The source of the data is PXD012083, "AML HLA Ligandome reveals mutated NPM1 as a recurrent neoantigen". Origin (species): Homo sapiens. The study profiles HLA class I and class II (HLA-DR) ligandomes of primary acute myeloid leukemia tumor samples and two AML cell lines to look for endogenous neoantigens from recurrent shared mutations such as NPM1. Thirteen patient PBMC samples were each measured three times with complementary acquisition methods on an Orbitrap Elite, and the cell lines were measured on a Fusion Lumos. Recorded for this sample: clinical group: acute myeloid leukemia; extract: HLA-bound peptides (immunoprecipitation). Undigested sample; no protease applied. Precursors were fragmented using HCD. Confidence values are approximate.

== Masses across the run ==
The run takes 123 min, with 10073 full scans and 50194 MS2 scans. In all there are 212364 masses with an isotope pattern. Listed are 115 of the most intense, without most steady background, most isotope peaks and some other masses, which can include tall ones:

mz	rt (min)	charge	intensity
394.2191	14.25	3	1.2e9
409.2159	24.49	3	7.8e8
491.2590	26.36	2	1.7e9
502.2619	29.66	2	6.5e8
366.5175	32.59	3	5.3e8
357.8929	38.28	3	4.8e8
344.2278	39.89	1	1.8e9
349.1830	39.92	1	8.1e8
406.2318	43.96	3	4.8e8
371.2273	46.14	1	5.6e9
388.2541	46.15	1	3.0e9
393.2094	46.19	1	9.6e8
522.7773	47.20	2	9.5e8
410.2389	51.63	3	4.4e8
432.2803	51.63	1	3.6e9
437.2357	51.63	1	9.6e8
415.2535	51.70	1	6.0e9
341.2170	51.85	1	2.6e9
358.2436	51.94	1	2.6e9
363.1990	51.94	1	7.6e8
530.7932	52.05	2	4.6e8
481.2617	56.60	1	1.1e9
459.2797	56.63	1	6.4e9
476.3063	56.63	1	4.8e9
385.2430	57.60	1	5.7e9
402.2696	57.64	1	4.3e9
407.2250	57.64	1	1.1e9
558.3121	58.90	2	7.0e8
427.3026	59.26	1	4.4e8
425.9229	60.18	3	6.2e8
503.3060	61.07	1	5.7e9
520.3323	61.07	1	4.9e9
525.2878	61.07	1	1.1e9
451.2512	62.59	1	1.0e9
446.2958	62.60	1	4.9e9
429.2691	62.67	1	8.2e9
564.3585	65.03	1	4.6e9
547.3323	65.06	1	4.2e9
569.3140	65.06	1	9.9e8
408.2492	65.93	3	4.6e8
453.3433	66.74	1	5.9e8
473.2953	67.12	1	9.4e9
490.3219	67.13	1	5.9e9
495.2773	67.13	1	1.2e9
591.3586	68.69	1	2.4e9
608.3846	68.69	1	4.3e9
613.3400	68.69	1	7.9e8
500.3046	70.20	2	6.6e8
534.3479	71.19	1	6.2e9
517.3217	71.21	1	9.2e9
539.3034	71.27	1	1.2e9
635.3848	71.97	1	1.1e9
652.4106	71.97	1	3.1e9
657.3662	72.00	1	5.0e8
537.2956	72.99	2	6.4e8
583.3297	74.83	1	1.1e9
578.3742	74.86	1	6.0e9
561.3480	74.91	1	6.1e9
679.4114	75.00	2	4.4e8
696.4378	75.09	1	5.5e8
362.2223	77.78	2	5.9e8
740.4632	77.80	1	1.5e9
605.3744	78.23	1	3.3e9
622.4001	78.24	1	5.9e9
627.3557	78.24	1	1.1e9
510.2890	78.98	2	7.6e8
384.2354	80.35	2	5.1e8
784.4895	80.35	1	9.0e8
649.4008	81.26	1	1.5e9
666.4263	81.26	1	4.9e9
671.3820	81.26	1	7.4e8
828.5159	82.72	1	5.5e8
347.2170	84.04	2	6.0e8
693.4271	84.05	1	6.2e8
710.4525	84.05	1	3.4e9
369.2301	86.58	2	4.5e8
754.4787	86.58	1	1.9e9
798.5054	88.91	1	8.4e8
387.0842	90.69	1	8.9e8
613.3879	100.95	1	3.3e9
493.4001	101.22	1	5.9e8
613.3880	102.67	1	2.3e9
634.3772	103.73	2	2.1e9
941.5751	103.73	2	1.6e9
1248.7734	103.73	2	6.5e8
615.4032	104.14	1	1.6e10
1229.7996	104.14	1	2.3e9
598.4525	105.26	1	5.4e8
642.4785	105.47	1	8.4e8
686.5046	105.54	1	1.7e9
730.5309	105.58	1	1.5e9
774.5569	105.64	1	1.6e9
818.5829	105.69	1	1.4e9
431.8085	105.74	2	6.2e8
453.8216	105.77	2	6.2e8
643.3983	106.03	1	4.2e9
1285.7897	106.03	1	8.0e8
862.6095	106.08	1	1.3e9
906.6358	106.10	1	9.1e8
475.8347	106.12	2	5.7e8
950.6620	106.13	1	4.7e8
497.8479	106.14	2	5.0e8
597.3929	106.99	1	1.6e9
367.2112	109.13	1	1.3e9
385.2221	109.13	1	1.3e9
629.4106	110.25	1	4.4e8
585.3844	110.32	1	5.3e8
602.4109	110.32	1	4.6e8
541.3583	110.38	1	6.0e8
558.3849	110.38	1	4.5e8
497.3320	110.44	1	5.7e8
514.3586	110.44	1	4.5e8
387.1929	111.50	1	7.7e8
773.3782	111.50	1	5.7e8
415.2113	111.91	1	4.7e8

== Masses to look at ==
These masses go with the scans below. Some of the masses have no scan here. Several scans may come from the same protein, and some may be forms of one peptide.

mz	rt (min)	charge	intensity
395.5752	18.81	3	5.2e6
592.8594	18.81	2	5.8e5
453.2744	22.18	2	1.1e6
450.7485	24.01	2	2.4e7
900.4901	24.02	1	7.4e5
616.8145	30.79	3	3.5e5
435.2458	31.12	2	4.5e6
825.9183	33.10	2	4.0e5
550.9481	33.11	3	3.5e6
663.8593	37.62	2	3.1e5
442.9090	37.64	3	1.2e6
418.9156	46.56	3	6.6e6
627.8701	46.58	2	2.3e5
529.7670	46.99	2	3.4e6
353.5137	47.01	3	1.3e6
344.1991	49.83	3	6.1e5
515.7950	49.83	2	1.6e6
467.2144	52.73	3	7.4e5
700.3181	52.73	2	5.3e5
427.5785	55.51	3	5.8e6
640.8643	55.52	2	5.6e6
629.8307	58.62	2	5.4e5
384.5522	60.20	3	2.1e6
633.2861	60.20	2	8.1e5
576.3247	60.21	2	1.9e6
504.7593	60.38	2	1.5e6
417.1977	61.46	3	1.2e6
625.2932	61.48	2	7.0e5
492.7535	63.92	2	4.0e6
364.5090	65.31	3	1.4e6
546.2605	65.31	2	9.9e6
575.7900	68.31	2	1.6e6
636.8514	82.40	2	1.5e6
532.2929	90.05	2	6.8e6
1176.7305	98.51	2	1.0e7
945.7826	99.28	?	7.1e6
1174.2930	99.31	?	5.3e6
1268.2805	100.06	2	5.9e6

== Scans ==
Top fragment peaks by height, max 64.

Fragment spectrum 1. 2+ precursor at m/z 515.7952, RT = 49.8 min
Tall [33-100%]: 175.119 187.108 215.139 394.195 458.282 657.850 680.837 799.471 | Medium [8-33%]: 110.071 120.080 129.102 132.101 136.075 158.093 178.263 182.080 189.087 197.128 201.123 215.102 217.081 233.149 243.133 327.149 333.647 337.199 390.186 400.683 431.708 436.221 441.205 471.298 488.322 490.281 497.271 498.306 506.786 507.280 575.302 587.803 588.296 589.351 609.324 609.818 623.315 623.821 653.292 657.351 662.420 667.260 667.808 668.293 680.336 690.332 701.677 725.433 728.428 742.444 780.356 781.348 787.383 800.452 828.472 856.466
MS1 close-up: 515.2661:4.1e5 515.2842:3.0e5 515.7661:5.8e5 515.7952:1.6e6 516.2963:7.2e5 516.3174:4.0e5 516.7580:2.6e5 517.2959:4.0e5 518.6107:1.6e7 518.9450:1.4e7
Top candidate: DVARVALMR
Match probability: 99%
Alternatives: none close
Source protein: ER degradation-enhancing alpha-mannosidase-like protein 2 (EDEM2, Q9BV94)
Peaks accounted for: 175.119 -> y1 | 490.281 -> y4 | 589.351 -> y5 | 458.282 -> y8²⁺ | 215.102 -> b2 | 725.433 -> b7 | 856.466 -> b8 | 158.093 -> y1-NH3 | 728.428 -> y6-NH3 | 799.471 -> y7-NH3 | 187.108 -> a2 | 828.472 -> a8 | 506.786 -> parent-H2O²⁺ | 507.280 -> parent-NH3²⁺

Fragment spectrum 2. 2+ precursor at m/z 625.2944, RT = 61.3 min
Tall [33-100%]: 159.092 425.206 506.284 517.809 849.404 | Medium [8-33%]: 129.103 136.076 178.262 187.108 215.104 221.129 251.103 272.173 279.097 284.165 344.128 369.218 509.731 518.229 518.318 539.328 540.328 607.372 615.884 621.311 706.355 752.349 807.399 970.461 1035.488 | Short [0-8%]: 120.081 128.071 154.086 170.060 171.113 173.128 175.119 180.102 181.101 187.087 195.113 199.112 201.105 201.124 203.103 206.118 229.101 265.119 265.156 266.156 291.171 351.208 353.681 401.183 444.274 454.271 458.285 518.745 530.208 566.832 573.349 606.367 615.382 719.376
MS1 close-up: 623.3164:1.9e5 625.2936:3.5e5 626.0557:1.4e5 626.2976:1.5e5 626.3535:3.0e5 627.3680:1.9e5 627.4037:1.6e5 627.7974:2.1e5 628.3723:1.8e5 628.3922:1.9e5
Top candidate: DVWPMDPHPR
Match probability: 99%
Alternatives: none close
Source protein: HCLS1-associated protein X-1 (HAX1, O00165)
Peaks accounted for: 175.119 -> y1 | 272.173 -> y2 | 506.284 -> y4 | 621.311 -> y5 | 752.349 -> y6 | 849.404 -> y7 | 425.206 -> y7²⁺ | 1035.488 -> y8 | 215.104 -> b2 | 401.183 -> b3 | 509.731 -> y8-NH3²⁺ | 187.108 -> a2 | 201.105 -> int. PM-CO | 229.101 -> int. PM | 344.128 -> int. PMD | 530.208 -> int. WPMD | 159.092 -> immonium W

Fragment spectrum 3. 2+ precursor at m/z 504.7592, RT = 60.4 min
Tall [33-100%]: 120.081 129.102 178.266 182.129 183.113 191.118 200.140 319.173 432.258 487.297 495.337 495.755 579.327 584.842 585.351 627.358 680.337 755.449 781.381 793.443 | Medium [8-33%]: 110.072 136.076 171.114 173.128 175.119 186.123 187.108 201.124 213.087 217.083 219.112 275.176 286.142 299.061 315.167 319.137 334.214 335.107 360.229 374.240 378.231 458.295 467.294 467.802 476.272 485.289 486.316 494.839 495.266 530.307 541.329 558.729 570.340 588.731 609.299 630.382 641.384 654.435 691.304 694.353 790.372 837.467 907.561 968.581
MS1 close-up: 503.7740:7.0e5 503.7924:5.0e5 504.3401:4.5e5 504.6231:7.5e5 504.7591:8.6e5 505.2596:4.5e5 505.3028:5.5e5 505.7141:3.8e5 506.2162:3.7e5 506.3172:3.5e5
Top candidate: QVSDFLSGR
Match probability: 99%
Alternatives: none close
Source protein: Midnolin (MIDN, Q504T8)
Peaks accounted for: 175.119 -> y1 | 319.173 -> y3 | 432.258 -> y4 | 579.327 -> y5 | 694.353 -> y6 | 781.381 -> y7 | 315.167 -> b3 | 200.140 -> a2 | 495.755 -> parent-H2O²⁺ | 120.081 -> immonium F

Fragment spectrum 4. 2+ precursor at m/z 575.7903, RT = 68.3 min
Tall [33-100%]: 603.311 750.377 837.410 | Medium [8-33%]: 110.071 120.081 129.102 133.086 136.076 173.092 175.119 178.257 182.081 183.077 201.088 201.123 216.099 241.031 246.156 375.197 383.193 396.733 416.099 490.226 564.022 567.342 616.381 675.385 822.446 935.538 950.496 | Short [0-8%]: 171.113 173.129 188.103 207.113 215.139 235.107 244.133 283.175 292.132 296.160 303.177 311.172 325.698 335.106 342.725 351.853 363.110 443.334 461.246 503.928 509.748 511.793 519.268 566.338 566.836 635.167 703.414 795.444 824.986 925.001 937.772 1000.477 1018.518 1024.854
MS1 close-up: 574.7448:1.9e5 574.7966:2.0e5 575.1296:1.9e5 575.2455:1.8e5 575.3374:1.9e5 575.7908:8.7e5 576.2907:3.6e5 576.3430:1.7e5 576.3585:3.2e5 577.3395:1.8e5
Top candidate: EAISFIDEAR
Match probability: 99%
Alternatives: none close
Source protein: Dual specificity protein phosphatase 7 (DUSP7, Q16829) (or a close relative)
Peaks accounted for: 175.119 -> y1 | 246.156 -> y2 | 375.197 -> y3 | 490.226 -> y4 | 603.311 -> y5 | 750.377 -> y6 | 837.410 -> y7 | 950.496 -> y8 | 201.088 -> b2 | 183.077 -> b2-H2O | 296.160 -> b3-H2O | 383.193 -> b4-H2O | 173.092 -> a2 | 173.129 -> int. IS-CO | 201.123 -> int. IS | 207.113 -> int. SF-CO | 235.107 -> int. SF | 120.081 -> immonium F

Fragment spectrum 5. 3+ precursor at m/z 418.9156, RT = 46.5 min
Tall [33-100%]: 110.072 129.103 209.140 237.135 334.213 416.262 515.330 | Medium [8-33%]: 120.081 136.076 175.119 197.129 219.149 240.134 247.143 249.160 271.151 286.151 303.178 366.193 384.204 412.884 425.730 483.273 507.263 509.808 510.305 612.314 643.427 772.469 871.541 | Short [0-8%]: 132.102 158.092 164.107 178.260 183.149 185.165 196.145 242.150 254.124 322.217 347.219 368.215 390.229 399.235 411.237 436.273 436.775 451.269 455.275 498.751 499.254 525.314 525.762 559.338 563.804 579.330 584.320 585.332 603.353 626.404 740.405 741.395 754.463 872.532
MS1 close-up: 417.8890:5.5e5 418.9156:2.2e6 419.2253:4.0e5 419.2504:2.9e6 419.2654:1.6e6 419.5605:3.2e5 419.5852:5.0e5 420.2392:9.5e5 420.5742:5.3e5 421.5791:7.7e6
Top candidate: HVFVEKVLQR
Match probability: 99%
Alternatives: none close
Source protein: Glutamate-rich protein 1 (ERICH1, Q86X53)
Peaks accounted for: 175.119 -> y1 | 303.178 -> y2 | 416.262 -> y3 | 515.330 -> y4 | 643.427 -> y5 | 322.217 -> y5²⁺ | 772.469 -> y6 | 871.541 -> y7 | 436.273 -> y7²⁺ | 509.808 -> y8²⁺ | 559.338 -> y9²⁺ | 237.135 -> b2 | 384.204 -> b3 | 483.273 -> b4 | 612.314 -> b5 | 740.405 -> b6 | 158.092 -> y1-NH3 | 286.151 -> y2-NH3 | 399.235 -> y3-NH3 | 626.404 -> y5-NH3 | 754.463 -> y6-H2O | 366.193 -> b3-H2O | 411.237 -> b7-H2O²⁺ | 209.140 -> a2 | 455.275 -> a4 | 584.320 -> a5 | 219.149 -> int. VF-CO | 242.150 -> int. LQ | 247.143 -> int. VF | 110.072 -> immonium H | 120.081 -> immonium F

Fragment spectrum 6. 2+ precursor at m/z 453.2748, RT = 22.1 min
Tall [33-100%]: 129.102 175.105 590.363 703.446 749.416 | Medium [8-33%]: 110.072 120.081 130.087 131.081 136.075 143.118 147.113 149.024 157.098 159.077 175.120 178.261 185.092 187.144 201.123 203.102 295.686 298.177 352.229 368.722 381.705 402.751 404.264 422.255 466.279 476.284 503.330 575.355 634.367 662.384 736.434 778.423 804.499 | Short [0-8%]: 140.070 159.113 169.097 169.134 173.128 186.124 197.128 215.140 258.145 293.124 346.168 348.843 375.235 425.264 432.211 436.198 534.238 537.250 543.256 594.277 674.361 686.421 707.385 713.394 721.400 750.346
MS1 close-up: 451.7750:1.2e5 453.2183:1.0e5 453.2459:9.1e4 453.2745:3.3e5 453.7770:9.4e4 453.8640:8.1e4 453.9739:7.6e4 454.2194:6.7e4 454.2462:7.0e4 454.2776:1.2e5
Top candidate: TTLSVTKR
Match probability: 99%
Alternatives: none close
Source protein: Thioredoxin reductase 1, cytoplasmic (TXNRD1, Q16881)
Peaks accounted for: 175.120 -> y1 | 404.264 -> y3 | 503.330 -> y4 | 590.363 -> y5 | 295.686 -> y5²⁺ | 703.446 -> y6 | 352.229 -> y6²⁺ | 804.499 -> y7 | 402.751 -> y7²⁺ | 203.102 -> b2 | 686.421 -> y6-NH3 | 185.092 -> b2-H2O | 298.177 -> b3-H2O | 175.105 -> a2 | 173.128 -> int. LS-CO | 187.144 -> int. TL-CO | 197.128 -> int. TL-H2O | 201.123 -> int. LS | 215.140 -> int. TL

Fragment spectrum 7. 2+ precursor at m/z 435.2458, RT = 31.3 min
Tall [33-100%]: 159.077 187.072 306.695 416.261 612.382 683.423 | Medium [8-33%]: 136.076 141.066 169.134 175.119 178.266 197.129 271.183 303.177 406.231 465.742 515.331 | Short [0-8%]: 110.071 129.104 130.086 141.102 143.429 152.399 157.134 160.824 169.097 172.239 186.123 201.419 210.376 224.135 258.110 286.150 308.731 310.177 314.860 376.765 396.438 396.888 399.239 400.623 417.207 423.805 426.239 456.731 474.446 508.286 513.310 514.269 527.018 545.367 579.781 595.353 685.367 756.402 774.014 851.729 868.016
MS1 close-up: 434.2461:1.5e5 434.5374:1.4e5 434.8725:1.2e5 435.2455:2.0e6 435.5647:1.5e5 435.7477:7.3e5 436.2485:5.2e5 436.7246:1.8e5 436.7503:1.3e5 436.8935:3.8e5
Top candidate: GEAPVIQR
Match probability: 99%
Alternatives: none close
Source protein: Golgi-specific brefeldin A-resistance guanine nucleotide exchange factor 1 (GBF1, Q92538)
Peaks accounted for: 175.119 -> y1 | 303.177 -> y2 | 416.261 -> y3 | 515.331 -> y4 | 612.382 -> y5 | 306.695 -> y5²⁺ | 683.423 -> y6 | 187.072 -> b2 | 258.110 -> b3 | 286.150 -> y2-NH3 | 399.239 -> y3-NH3 | 595.353 -> y5-NH3 | 159.077 -> a2 | 426.239 -> parent-H2O²⁺ | 141.102 -> int. AP-CO | 169.097 -> int. AP | 169.134 -> int. PV-CO | 197.129 -> int. PV

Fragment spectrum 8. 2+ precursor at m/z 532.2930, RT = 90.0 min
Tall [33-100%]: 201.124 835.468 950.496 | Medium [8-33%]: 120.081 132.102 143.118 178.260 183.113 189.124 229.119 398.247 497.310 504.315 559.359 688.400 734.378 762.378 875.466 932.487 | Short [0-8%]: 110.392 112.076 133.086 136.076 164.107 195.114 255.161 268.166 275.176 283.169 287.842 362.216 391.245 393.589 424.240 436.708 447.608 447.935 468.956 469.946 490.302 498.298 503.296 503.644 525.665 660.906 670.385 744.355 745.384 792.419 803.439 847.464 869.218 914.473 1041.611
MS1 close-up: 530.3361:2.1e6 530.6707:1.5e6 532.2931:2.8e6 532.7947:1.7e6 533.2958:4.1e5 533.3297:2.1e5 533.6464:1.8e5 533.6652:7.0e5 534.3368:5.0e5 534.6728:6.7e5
Top candidate: LDFERTLGL
Match probability: 99%
Alternatives: none close
Source protein: Dual specificity protein phosphatase 7 (DUSP7, Q16829) (or a close relative)
Peaks accounted for: 132.102 -> y1 | 189.124 -> y2 | 559.359 -> y5 | 688.400 -> y6 | 835.468 -> y7 | 950.496 -> y8 | 229.119 -> b2 | 762.378 -> b6 | 875.466 -> b7 | 932.487 -> b8 | 670.385 -> y6-H2O | 914.473 -> b8-H2O | 201.124 -> a2 | 847.464 -> a7 | 120.081 -> immonium F

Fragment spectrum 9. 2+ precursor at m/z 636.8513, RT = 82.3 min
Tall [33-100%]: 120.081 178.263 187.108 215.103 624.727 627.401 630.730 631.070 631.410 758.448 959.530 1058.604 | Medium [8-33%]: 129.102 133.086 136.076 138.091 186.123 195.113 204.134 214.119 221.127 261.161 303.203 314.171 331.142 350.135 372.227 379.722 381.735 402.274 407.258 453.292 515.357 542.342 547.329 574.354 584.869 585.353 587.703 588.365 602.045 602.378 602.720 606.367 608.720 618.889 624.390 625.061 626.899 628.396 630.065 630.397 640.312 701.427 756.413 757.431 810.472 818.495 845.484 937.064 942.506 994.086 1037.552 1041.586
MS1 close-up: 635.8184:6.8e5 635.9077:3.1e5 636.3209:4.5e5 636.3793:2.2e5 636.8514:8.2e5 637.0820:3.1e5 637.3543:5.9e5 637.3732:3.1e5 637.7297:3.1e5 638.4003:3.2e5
Top candidate: DVVNSGWLVVGK
Match probability: 99%
Alternatives: none close
Source protein: Golgi-specific brefeldin A-resistance guanine nucleotide exchange factor 1 (GBF1, Q92538)
Peaks accounted for: 204.134 -> y2 | 303.203 -> y3 | 402.274 -> y4 | 515.357 -> y5 | 701.427 -> y6 | 758.448 -> y7 | 845.484 -> y8 | 959.530 -> y9 | 1058.604 -> y10 | 215.103 -> b2 | 314.171 -> b3 | 129.102 -> y1-H2O | 186.123 -> y2-H2O | 942.506 -> y9-NH3 | 1041.586 -> y10-NH3 | 187.108 -> a2 | 331.142 -> int. SGW

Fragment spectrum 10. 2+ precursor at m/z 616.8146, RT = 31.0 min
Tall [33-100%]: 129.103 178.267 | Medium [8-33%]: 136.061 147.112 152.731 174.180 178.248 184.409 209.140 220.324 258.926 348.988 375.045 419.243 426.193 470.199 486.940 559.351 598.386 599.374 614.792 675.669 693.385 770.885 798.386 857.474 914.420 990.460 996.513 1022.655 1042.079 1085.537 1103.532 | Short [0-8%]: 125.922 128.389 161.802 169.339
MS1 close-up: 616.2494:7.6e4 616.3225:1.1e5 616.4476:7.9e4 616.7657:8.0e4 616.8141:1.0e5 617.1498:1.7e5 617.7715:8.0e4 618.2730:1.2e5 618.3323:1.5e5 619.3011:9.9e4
Top candidate: no confident match

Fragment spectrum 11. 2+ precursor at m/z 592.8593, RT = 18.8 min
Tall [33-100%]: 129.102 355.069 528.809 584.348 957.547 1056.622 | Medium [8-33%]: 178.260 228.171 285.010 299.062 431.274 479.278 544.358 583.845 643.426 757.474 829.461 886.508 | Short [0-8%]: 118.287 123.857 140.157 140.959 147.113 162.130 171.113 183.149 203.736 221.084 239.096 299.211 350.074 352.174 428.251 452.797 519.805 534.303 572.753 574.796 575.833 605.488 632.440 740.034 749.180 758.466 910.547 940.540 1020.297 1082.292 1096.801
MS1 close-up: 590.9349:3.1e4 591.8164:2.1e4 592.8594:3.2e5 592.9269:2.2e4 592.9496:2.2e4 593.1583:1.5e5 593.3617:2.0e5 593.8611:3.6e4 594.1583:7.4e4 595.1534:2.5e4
Top candidate: KVAENVIRQK
Match probability: 99%
Alternatives: none close
Source protein: RNA-binding protein 43 (RBM43, Q6ZSC3)
Peaks accounted for: 147.113 -> y1 | 431.274 -> y3 | 544.358 -> y4 | 643.426 -> y5 | 757.474 -> y6 | 886.508 -> y7 | 957.547 -> y8 | 479.278 -> y8²⁺ | 1056.622 -> y9 | 528.809 -> y9²⁺ | 228.171 -> b2 | 299.211 -> b3 | 428.251 -> b4 | 910.547 -> b8 | 519.805 -> b9²⁺ | 129.102 -> y1-H2O | 584.348 -> parent-NH3²⁺ | 171.113 -> int. VA

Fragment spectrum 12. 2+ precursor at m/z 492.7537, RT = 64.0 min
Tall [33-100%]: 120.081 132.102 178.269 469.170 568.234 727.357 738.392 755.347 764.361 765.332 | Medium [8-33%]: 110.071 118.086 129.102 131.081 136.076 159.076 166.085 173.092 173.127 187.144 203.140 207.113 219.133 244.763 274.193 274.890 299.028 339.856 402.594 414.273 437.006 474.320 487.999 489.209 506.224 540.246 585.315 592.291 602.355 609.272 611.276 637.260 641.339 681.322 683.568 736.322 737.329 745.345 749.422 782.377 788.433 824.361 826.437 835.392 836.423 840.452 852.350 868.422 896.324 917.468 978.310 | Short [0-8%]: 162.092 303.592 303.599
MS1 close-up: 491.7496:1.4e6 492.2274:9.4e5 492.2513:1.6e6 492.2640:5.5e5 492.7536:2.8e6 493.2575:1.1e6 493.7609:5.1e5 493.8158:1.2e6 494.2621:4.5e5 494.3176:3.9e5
Top candidate: DESHVITAL
Match probability: 90%
Alternatives: none close
Source protein: Serine/threonine/tyrosine-interacting-like protein 1 (STYXL1, Q9Y6J8)
Peaks accounted for: 132.102 -> y1 | 203.140 -> y2 | 469.170 -> b4 | 568.234 -> b5 | 681.322 -> b6 | 782.377 -> b7 | 764.361 -> b7-H2O | 835.392 -> b8-H2O | 540.246 -> a5 | 110.071 -> immonium H

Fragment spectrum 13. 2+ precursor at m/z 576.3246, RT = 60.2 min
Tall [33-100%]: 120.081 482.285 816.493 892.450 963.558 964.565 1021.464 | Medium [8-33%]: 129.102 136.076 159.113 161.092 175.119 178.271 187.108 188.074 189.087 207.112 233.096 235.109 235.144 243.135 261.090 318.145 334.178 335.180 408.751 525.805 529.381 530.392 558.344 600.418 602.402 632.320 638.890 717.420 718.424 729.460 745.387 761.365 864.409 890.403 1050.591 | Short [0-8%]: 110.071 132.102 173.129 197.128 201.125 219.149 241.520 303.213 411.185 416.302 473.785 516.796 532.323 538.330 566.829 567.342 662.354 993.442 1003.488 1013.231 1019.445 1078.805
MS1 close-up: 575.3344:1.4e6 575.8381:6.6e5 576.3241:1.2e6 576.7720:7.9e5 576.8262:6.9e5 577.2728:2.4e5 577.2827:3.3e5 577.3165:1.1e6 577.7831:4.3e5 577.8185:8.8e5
Top candidate: TSFSEALLKR
Match probability: 99%
Alternatives: none close
Source protein: Interleukin enhancer-binding factor 2 (ILF2, Q12905)
Peaks accounted for: 175.119 -> y1 | 303.213 -> y2 | 416.302 -> y3 | 529.381 -> y4 | 600.418 -> y5 | 729.460 -> y6 | 816.493 -> y7 | 408.751 -> y7²⁺ | 963.558 -> y8 | 482.285 -> y8²⁺ | 1050.591 -> y9 | 525.805 -> y9²⁺ | 189.087 -> b2 | 516.796 -> y9-H2O²⁺ | 318.145 -> b3-H2O | 161.092 -> a2 | 207.112 -> int. SF-CO | 235.109 -> int. SF | 120.081 -> immonium F | 964.565 -> y8 13C

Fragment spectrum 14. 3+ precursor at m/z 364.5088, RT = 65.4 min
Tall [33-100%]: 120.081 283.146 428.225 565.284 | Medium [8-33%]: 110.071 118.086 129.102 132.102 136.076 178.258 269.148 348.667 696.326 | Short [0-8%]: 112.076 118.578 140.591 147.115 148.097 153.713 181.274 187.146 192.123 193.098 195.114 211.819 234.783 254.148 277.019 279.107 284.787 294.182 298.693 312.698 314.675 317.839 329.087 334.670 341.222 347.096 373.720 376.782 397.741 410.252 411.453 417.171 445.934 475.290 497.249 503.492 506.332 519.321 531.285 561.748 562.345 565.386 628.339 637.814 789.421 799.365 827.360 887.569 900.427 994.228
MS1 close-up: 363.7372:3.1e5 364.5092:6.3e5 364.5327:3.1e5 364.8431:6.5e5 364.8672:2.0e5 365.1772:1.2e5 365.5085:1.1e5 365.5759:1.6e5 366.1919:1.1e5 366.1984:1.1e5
Top candidate: RVGDHMMFV
Match probability: 98%
Alternatives: none close
Source protein: Midnolin (MIDN, Q504T8)
Peaks accounted for: 118.086 -> y1 | 428.225 -> b4 | 565.284 -> b5 | 283.146 -> b5²⁺ | 696.326 -> b6 | 348.667 -> b6²⁺ | 827.360 -> b7 | 120.081 -> b2-NH3²⁺ | 148.097 -> b3-H2O²⁺ | 799.365 -> a7 | 110.071 -> immonium H

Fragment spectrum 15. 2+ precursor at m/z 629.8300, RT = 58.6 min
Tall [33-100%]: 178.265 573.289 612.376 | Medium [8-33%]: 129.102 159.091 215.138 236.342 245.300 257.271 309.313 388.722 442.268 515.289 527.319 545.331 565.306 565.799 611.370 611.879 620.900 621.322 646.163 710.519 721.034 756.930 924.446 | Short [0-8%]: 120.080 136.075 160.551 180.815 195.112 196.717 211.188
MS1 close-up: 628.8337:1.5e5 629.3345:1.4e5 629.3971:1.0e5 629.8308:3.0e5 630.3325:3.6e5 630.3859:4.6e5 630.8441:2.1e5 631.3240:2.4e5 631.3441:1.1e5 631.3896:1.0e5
Top candidate: unknown

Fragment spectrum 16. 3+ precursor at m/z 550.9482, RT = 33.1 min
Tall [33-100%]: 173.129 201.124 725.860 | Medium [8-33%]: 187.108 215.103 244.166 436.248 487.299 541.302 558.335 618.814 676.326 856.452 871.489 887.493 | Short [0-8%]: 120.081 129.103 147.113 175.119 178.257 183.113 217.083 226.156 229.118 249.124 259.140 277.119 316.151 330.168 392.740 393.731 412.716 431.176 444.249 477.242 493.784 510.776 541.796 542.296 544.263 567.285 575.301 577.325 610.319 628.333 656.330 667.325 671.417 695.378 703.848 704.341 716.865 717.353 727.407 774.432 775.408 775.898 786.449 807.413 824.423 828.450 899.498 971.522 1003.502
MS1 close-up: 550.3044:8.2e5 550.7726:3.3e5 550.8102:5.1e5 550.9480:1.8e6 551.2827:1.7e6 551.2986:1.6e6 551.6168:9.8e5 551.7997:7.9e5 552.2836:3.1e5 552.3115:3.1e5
Top candidate: TVVDSEGRTETTVTR
Match probability: 99%
Alternatives: none close
Source protein: HCLS1-associated protein X-1 (HAX1, O00165)
Peaks accounted for: 175.119 -> y1 | 577.325 -> y5 | 807.413 -> y7 | 510.776 -> y9²⁺ | 575.301 -> y10²⁺ | 618.814 -> y11²⁺ | 676.326 -> y12²⁺ | 725.860 -> y13²⁺ | 201.124 -> b2 | 259.140 -> y2-NH3 | 667.325 -> y12-H2O²⁺ | 717.353 -> y13-NH3²⁺ | 183.113 -> b2-H2O | 173.129 -> a2 | 187.108 -> int. VD-CO | 215.103 -> int. VD | 217.083 -> int. SE | 431.176 -> int. VDSE

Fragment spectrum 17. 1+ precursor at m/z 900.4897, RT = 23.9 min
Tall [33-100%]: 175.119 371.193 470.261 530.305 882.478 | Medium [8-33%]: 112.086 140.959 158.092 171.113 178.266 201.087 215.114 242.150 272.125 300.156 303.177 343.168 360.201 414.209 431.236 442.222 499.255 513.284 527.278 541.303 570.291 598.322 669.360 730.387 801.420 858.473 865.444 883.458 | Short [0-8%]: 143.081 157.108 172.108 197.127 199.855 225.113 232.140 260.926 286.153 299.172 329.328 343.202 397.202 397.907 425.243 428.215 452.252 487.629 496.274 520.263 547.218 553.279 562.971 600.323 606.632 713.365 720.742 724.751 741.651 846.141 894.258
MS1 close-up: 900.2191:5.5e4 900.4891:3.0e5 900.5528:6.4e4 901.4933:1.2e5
Top candidate: GLEAGLQGR
Match probability: 99%
Alternatives: none close
Source protein: N-acetylmuramoyl-L-alanine amidase (PGLYRP2, Q96PD5)
Peaks accounted for: 175.119 -> y1 | 232.140 -> y2 | 360.201 -> y3 | 530.305 -> y5 | 730.387 -> y7 | 171.113 -> b2 | 300.156 -> b3 | 371.193 -> b4 | 428.215 -> b5 | 541.303 -> b6 | 669.360 -> b7 | 157.108 -> y1-H2O | 513.284 -> y5-NH3 | 713.365 -> y7-NH3 | 882.478 -> parent-H2O | 883.458 -> parent-NH3 | 201.087 -> int. EA | 242.150 -> int. LQ | 299.172 -> int. GLQ | 112.086 -> immonium R-NH3

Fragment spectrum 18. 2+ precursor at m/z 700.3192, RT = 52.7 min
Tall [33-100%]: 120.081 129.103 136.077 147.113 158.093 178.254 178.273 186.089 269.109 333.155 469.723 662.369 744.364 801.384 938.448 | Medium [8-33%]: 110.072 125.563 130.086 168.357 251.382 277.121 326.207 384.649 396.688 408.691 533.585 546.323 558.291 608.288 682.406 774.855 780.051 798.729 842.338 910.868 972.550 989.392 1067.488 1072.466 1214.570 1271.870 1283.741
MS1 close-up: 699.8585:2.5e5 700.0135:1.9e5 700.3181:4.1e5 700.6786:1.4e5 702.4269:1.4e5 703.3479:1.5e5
Top candidate: NAFEHGGEFTYK
Match probability: 99%
Alternatives: none close
Source protein: Dual specificity protein phosphatase 7 (DUSP7, Q16829)
Peaks accounted for: 147.113 -> y1 | 558.291 -> y4 | 744.364 -> y6 | 801.384 -> y7 | 938.448 -> y8 | 469.723 -> y8²⁺ | 1067.488 -> y9 | 1214.570 -> y10 | 186.089 -> b2 | 333.155 -> b3 | 842.338 -> b8 | 989.392 -> b9 | 129.103 -> y1-H2O | 130.086 -> y1-NH3 | 1072.466 -> b10-H2O | 158.093 -> a2 | 277.121 -> int. FE | 110.072 -> immonium H | 120.081 -> immonium F | 136.077 -> immonium Y

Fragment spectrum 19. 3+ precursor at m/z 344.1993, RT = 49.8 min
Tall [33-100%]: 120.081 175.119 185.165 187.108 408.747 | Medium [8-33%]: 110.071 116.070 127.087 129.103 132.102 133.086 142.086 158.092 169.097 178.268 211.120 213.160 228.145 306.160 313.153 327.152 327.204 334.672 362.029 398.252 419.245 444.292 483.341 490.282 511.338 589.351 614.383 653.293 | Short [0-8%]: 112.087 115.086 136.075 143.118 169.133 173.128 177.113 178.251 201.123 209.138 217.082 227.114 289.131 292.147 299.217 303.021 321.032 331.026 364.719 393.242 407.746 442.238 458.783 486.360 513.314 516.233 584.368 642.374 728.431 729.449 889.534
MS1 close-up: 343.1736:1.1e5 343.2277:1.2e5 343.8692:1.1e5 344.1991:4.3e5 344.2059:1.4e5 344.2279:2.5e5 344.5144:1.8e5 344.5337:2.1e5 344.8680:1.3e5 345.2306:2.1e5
Same neutral mass as scan 1, at another charge and at about the same time. The peaks in common include scan 1's y1, y4 and y5.
Top candidate: DVARVALMR
Match probability: 99%
Alternatives: none close
Source protein: ER degradation-enhancing alpha-mannosidase-like protein 2 (EDEM2, Q9BV94)
Peaks accounted for: 175.119 -> y1 | 306.160 -> y2 | 419.245 -> y3 | 490.282 -> y4 | 589.351 -> y5 | 408.747 -> y7²⁺ | 442.238 -> b4 | 158.092 -> y1-NH3 | 289.131 -> y2-NH3 | 728.431 -> y6-NH3 | 364.719 -> y6-NH3²⁺ | 187.108 -> a2 | 398.252 -> int. ARVA | 112.087 -> immonium R-NH3

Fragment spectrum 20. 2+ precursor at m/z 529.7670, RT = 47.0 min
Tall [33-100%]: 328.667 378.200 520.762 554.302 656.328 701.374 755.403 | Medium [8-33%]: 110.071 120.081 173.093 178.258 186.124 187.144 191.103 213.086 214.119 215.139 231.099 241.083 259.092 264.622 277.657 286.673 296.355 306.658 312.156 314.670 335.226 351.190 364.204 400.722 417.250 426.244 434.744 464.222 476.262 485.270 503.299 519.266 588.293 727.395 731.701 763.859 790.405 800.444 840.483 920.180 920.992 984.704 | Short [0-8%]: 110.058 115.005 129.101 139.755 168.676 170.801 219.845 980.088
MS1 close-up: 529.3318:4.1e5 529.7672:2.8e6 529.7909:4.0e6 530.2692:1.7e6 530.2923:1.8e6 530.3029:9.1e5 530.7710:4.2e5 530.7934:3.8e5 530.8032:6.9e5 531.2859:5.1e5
Top candidate: EEVFHREL
Match probability: 90%
Alternatives: none close
Source protein: Transmembrane protein 43 (TMEM43, Q9BTV4)
Peaks accounted for: 417.250 -> y3 | 554.302 -> y4 | 277.657 -> y4²⁺ | 701.374 -> y5 | 351.190 -> y5²⁺ | 800.444 -> y6 | 400.722 -> y6²⁺ | 259.092 -> b2 | 464.222 -> b7²⁺ | 241.083 -> b2-H2O | 231.099 -> a2 | 520.762 -> parent-H2O²⁺ | 110.071 -> immonium H | 120.081 -> immonium F

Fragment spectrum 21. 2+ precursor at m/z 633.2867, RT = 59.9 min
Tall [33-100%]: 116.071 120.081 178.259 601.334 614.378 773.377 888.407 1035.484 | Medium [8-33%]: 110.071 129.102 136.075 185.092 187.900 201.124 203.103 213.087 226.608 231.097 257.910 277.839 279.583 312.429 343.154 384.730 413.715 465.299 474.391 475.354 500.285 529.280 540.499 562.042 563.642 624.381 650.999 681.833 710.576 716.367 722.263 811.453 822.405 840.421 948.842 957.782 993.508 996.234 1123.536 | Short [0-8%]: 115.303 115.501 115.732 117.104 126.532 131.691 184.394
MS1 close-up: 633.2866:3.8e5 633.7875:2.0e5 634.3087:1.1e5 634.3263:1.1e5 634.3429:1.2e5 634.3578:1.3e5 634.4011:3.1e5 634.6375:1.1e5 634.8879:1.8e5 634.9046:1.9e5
Top candidate: ETFDGDTDRLP
Match probability: 99%
Alternatives: none close
Source protein: Retrotransposon Gag-like protein 8A (RTL8A, Q9BWD3) (or a close relative)
Peaks accounted for: 116.071 -> y1 | 500.285 -> y4 | 601.334 -> y5 | 716.367 -> y6 | 773.377 -> y7 | 888.407 -> y8 | 1035.484 -> y9 | 231.097 -> b2 | 213.087 -> b2-H2O | 203.103 -> a2 | 120.081 -> immonium F

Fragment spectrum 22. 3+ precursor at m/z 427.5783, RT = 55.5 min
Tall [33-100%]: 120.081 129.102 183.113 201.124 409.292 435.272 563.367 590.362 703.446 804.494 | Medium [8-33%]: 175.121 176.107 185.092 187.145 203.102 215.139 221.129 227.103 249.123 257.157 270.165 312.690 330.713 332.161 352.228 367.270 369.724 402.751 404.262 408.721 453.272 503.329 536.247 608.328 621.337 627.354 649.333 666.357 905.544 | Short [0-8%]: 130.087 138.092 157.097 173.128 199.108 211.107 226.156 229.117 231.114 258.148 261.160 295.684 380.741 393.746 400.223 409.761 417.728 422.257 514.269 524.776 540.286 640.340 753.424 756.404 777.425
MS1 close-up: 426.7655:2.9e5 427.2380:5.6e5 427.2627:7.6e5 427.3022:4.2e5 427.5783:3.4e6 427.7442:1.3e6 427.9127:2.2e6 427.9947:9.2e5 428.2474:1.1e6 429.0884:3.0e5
Compared with scan 6, the neutral mass is about 375.18 Da heavier. Recurring here: scan 6's y3, y4, y5, y5²⁺, y6, y6²⁺, y7 and y7²⁺.
Top candidate: EVFTTLSVTKR
Match probability: 99%
Alternatives: none close
Source protein: Thioredoxin reductase 1, cytoplasmic (TXNRD1, Q16881)
Peaks accounted for: 175.121 -> y1 | 404.262 -> y3 | 503.329 -> y4 | 590.362 -> y5 | 295.684 -> y5²⁺ | 703.446 -> y6 | 352.228 -> y6²⁺ | 804.494 -> y7 | 402.751 -> y7²⁺ | 905.544 -> y8 | 453.272 -> y8²⁺ | 229.117 -> b2 | 393.746 -> y7-H2O²⁺ | 211.107 -> b2-H2O | 201.124 -> a2 | 185.092 -> int. TT-H2O | 187.145 -> int. TL-CO | 203.102 -> int. TT | 215.139 -> int. TL | 221.129 -> int. FT-CO | 231.114 -> int. FT-H2O | 249.123 -> int. FT | 120.081 -> immonium F

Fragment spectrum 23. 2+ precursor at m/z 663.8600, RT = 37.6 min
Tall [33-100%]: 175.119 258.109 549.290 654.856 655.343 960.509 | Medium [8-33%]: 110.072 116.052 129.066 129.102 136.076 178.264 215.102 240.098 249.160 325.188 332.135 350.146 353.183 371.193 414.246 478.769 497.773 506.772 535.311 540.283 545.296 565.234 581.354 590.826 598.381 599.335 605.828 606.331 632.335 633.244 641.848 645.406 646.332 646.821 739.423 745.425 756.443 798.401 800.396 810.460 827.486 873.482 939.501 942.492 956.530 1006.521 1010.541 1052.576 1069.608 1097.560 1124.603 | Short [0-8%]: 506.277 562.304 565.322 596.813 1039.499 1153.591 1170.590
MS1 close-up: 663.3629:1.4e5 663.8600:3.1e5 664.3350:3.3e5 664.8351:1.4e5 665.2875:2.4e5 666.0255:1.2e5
Top candidate: EQIEAGTPGRLR
Match probability: 99%
Alternatives: none close
Source protein: Thioredoxin reductase 1, cytoplasmic (TXNRD1, Q16881)
Peaks accounted for: 175.119 -> y1 | 598.381 -> y5 | 756.443 -> y7 | 827.486 -> y8 | 414.246 -> y8²⁺ | 956.530 -> y9 | 478.769 -> y9²⁺ | 1069.608 -> y10 | 535.311 -> y10²⁺ | 599.335 -> y11²⁺ | 258.109 -> b2 | 371.193 -> b3 | 1039.499 -> b10 | 581.354 -> y5-NH3 | 739.423 -> y7-NH3 | 810.460 -> y8-NH3 | 939.501 -> y9-NH3 | 1052.576 -> y10-NH3 | 590.826 -> y11-NH3²⁺ | 240.098 -> b2-H2O | 353.183 -> b3-H2O | 654.856 -> parent-H2O²⁺ | 655.343 -> parent-NH3²⁺ | 129.066 -> int. AG
Probably mixed in: ETHSQLTNLER, 2+, precursor 664.33. Ions: 632.335 -> y5 | 745.425 -> y6 | 873.482 -> y7 | 960.509 -> y8

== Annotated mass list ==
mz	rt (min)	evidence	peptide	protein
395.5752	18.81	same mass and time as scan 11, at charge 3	KVAENVIRQK	RBM43
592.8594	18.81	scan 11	KVAENVIRQK	RBM43
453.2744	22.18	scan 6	TTLSVTKR	TXNRD1
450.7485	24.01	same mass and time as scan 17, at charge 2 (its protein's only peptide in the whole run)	GLEAGLQGR	PGLYRP2 (rests on one peptide)
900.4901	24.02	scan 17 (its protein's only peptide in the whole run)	GLEAGLQGR	PGLYRP2 (rests on one peptide)
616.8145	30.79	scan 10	no label	-
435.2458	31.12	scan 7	GEAPVIQR	GBF1
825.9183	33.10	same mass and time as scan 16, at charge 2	TVVDSEGRTETTVTR	HAX1
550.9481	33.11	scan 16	TVVDSEGRTETTVTR	HAX1
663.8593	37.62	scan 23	EQIEAGTPGRLR	TXNRD1
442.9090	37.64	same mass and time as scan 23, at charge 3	EQIEAGTPGRLR	TXNRD1
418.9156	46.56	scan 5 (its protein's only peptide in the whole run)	HVFVEKVLQR	ERICH1 (rests on one peptide)
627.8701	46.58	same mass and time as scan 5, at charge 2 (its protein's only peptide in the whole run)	HVFVEKVLQR	ERICH1 (rests on one peptide)
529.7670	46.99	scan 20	EEVFHREL	TMEM43
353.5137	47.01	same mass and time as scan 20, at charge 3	EEVFHREL	TMEM43
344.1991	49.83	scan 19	DVARVALMR	EDEM2
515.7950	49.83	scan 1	DVARVALMR	EDEM2
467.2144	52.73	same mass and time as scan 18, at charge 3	NAFEHGGEFTYK	DUSP7
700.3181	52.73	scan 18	NAFEHGGEFTYK	DUSP7
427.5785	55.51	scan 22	EVFTTLSVTKR	TXNRD1
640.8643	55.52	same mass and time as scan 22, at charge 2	EVFTTLSVTKR	TXNRD1
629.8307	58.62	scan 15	no label	-
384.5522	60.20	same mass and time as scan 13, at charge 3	TSFSEALLKR	ILF2
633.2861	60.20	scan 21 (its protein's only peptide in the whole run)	ETFDGDTDRLP	RTL8A (or a close relative) (rests on one peptide)
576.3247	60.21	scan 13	TSFSEALLKR	ILF2
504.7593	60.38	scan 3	QVSDFLSGR	MIDN
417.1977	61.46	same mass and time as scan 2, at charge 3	DVWPMDPHPR	HAX1
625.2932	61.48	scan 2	DVWPMDPHPR	HAX1
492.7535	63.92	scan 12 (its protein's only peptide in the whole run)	DESHVITAL	STYXL1 (rests on one peptide)
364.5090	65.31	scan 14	RVGDHMMFV	MIDN
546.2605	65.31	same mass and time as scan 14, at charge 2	RVGDHMMFV	MIDN
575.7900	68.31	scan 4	EAISFIDEAR	DUSP7 (or a close relative)
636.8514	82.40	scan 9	DVVNSGWLVVGK	GBF1
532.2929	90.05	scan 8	LDFERTLGL	DUSP7 (or a close relative)
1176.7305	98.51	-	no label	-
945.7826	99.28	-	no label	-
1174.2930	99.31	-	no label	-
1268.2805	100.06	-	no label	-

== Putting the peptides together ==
- Scans 2 and 16: 2 peptides of HCLS1-associated protein X-1 (HAX1, O00165). These scans cover residues 171-180 and 228-242 of its 279 residues.
- Scans 3 and 14: 2 peptides of Midnolin (MIDN, Q504T8). These scans cover residues 128-136 and 144-152 of its 468 residues.
- Scans 4, 8 and 18: 3 peptides of Dual specificity protein phosphatase 7 (DUSP7, Q16829). These scans cover residues 283-294, 312-321 and 379-387 of its 419 residues. 2 of the peptides could also come from a close relative.
- Scans 6, 22 and 23: 3 peptides of Thioredoxin reductase 1, cytoplasmic (TXNRD1, Q16881). These scans cover residues 407-418 and 627-637 of its 649 residues.
- Scans 7 and 9: 2 peptides of Golgi-specific brefeldin A-resistance guanine nucleotide exchange factor 1 (GBF1, Q92538). These scans cover residues 794-801 and 1341-1352 of its 1860 residues.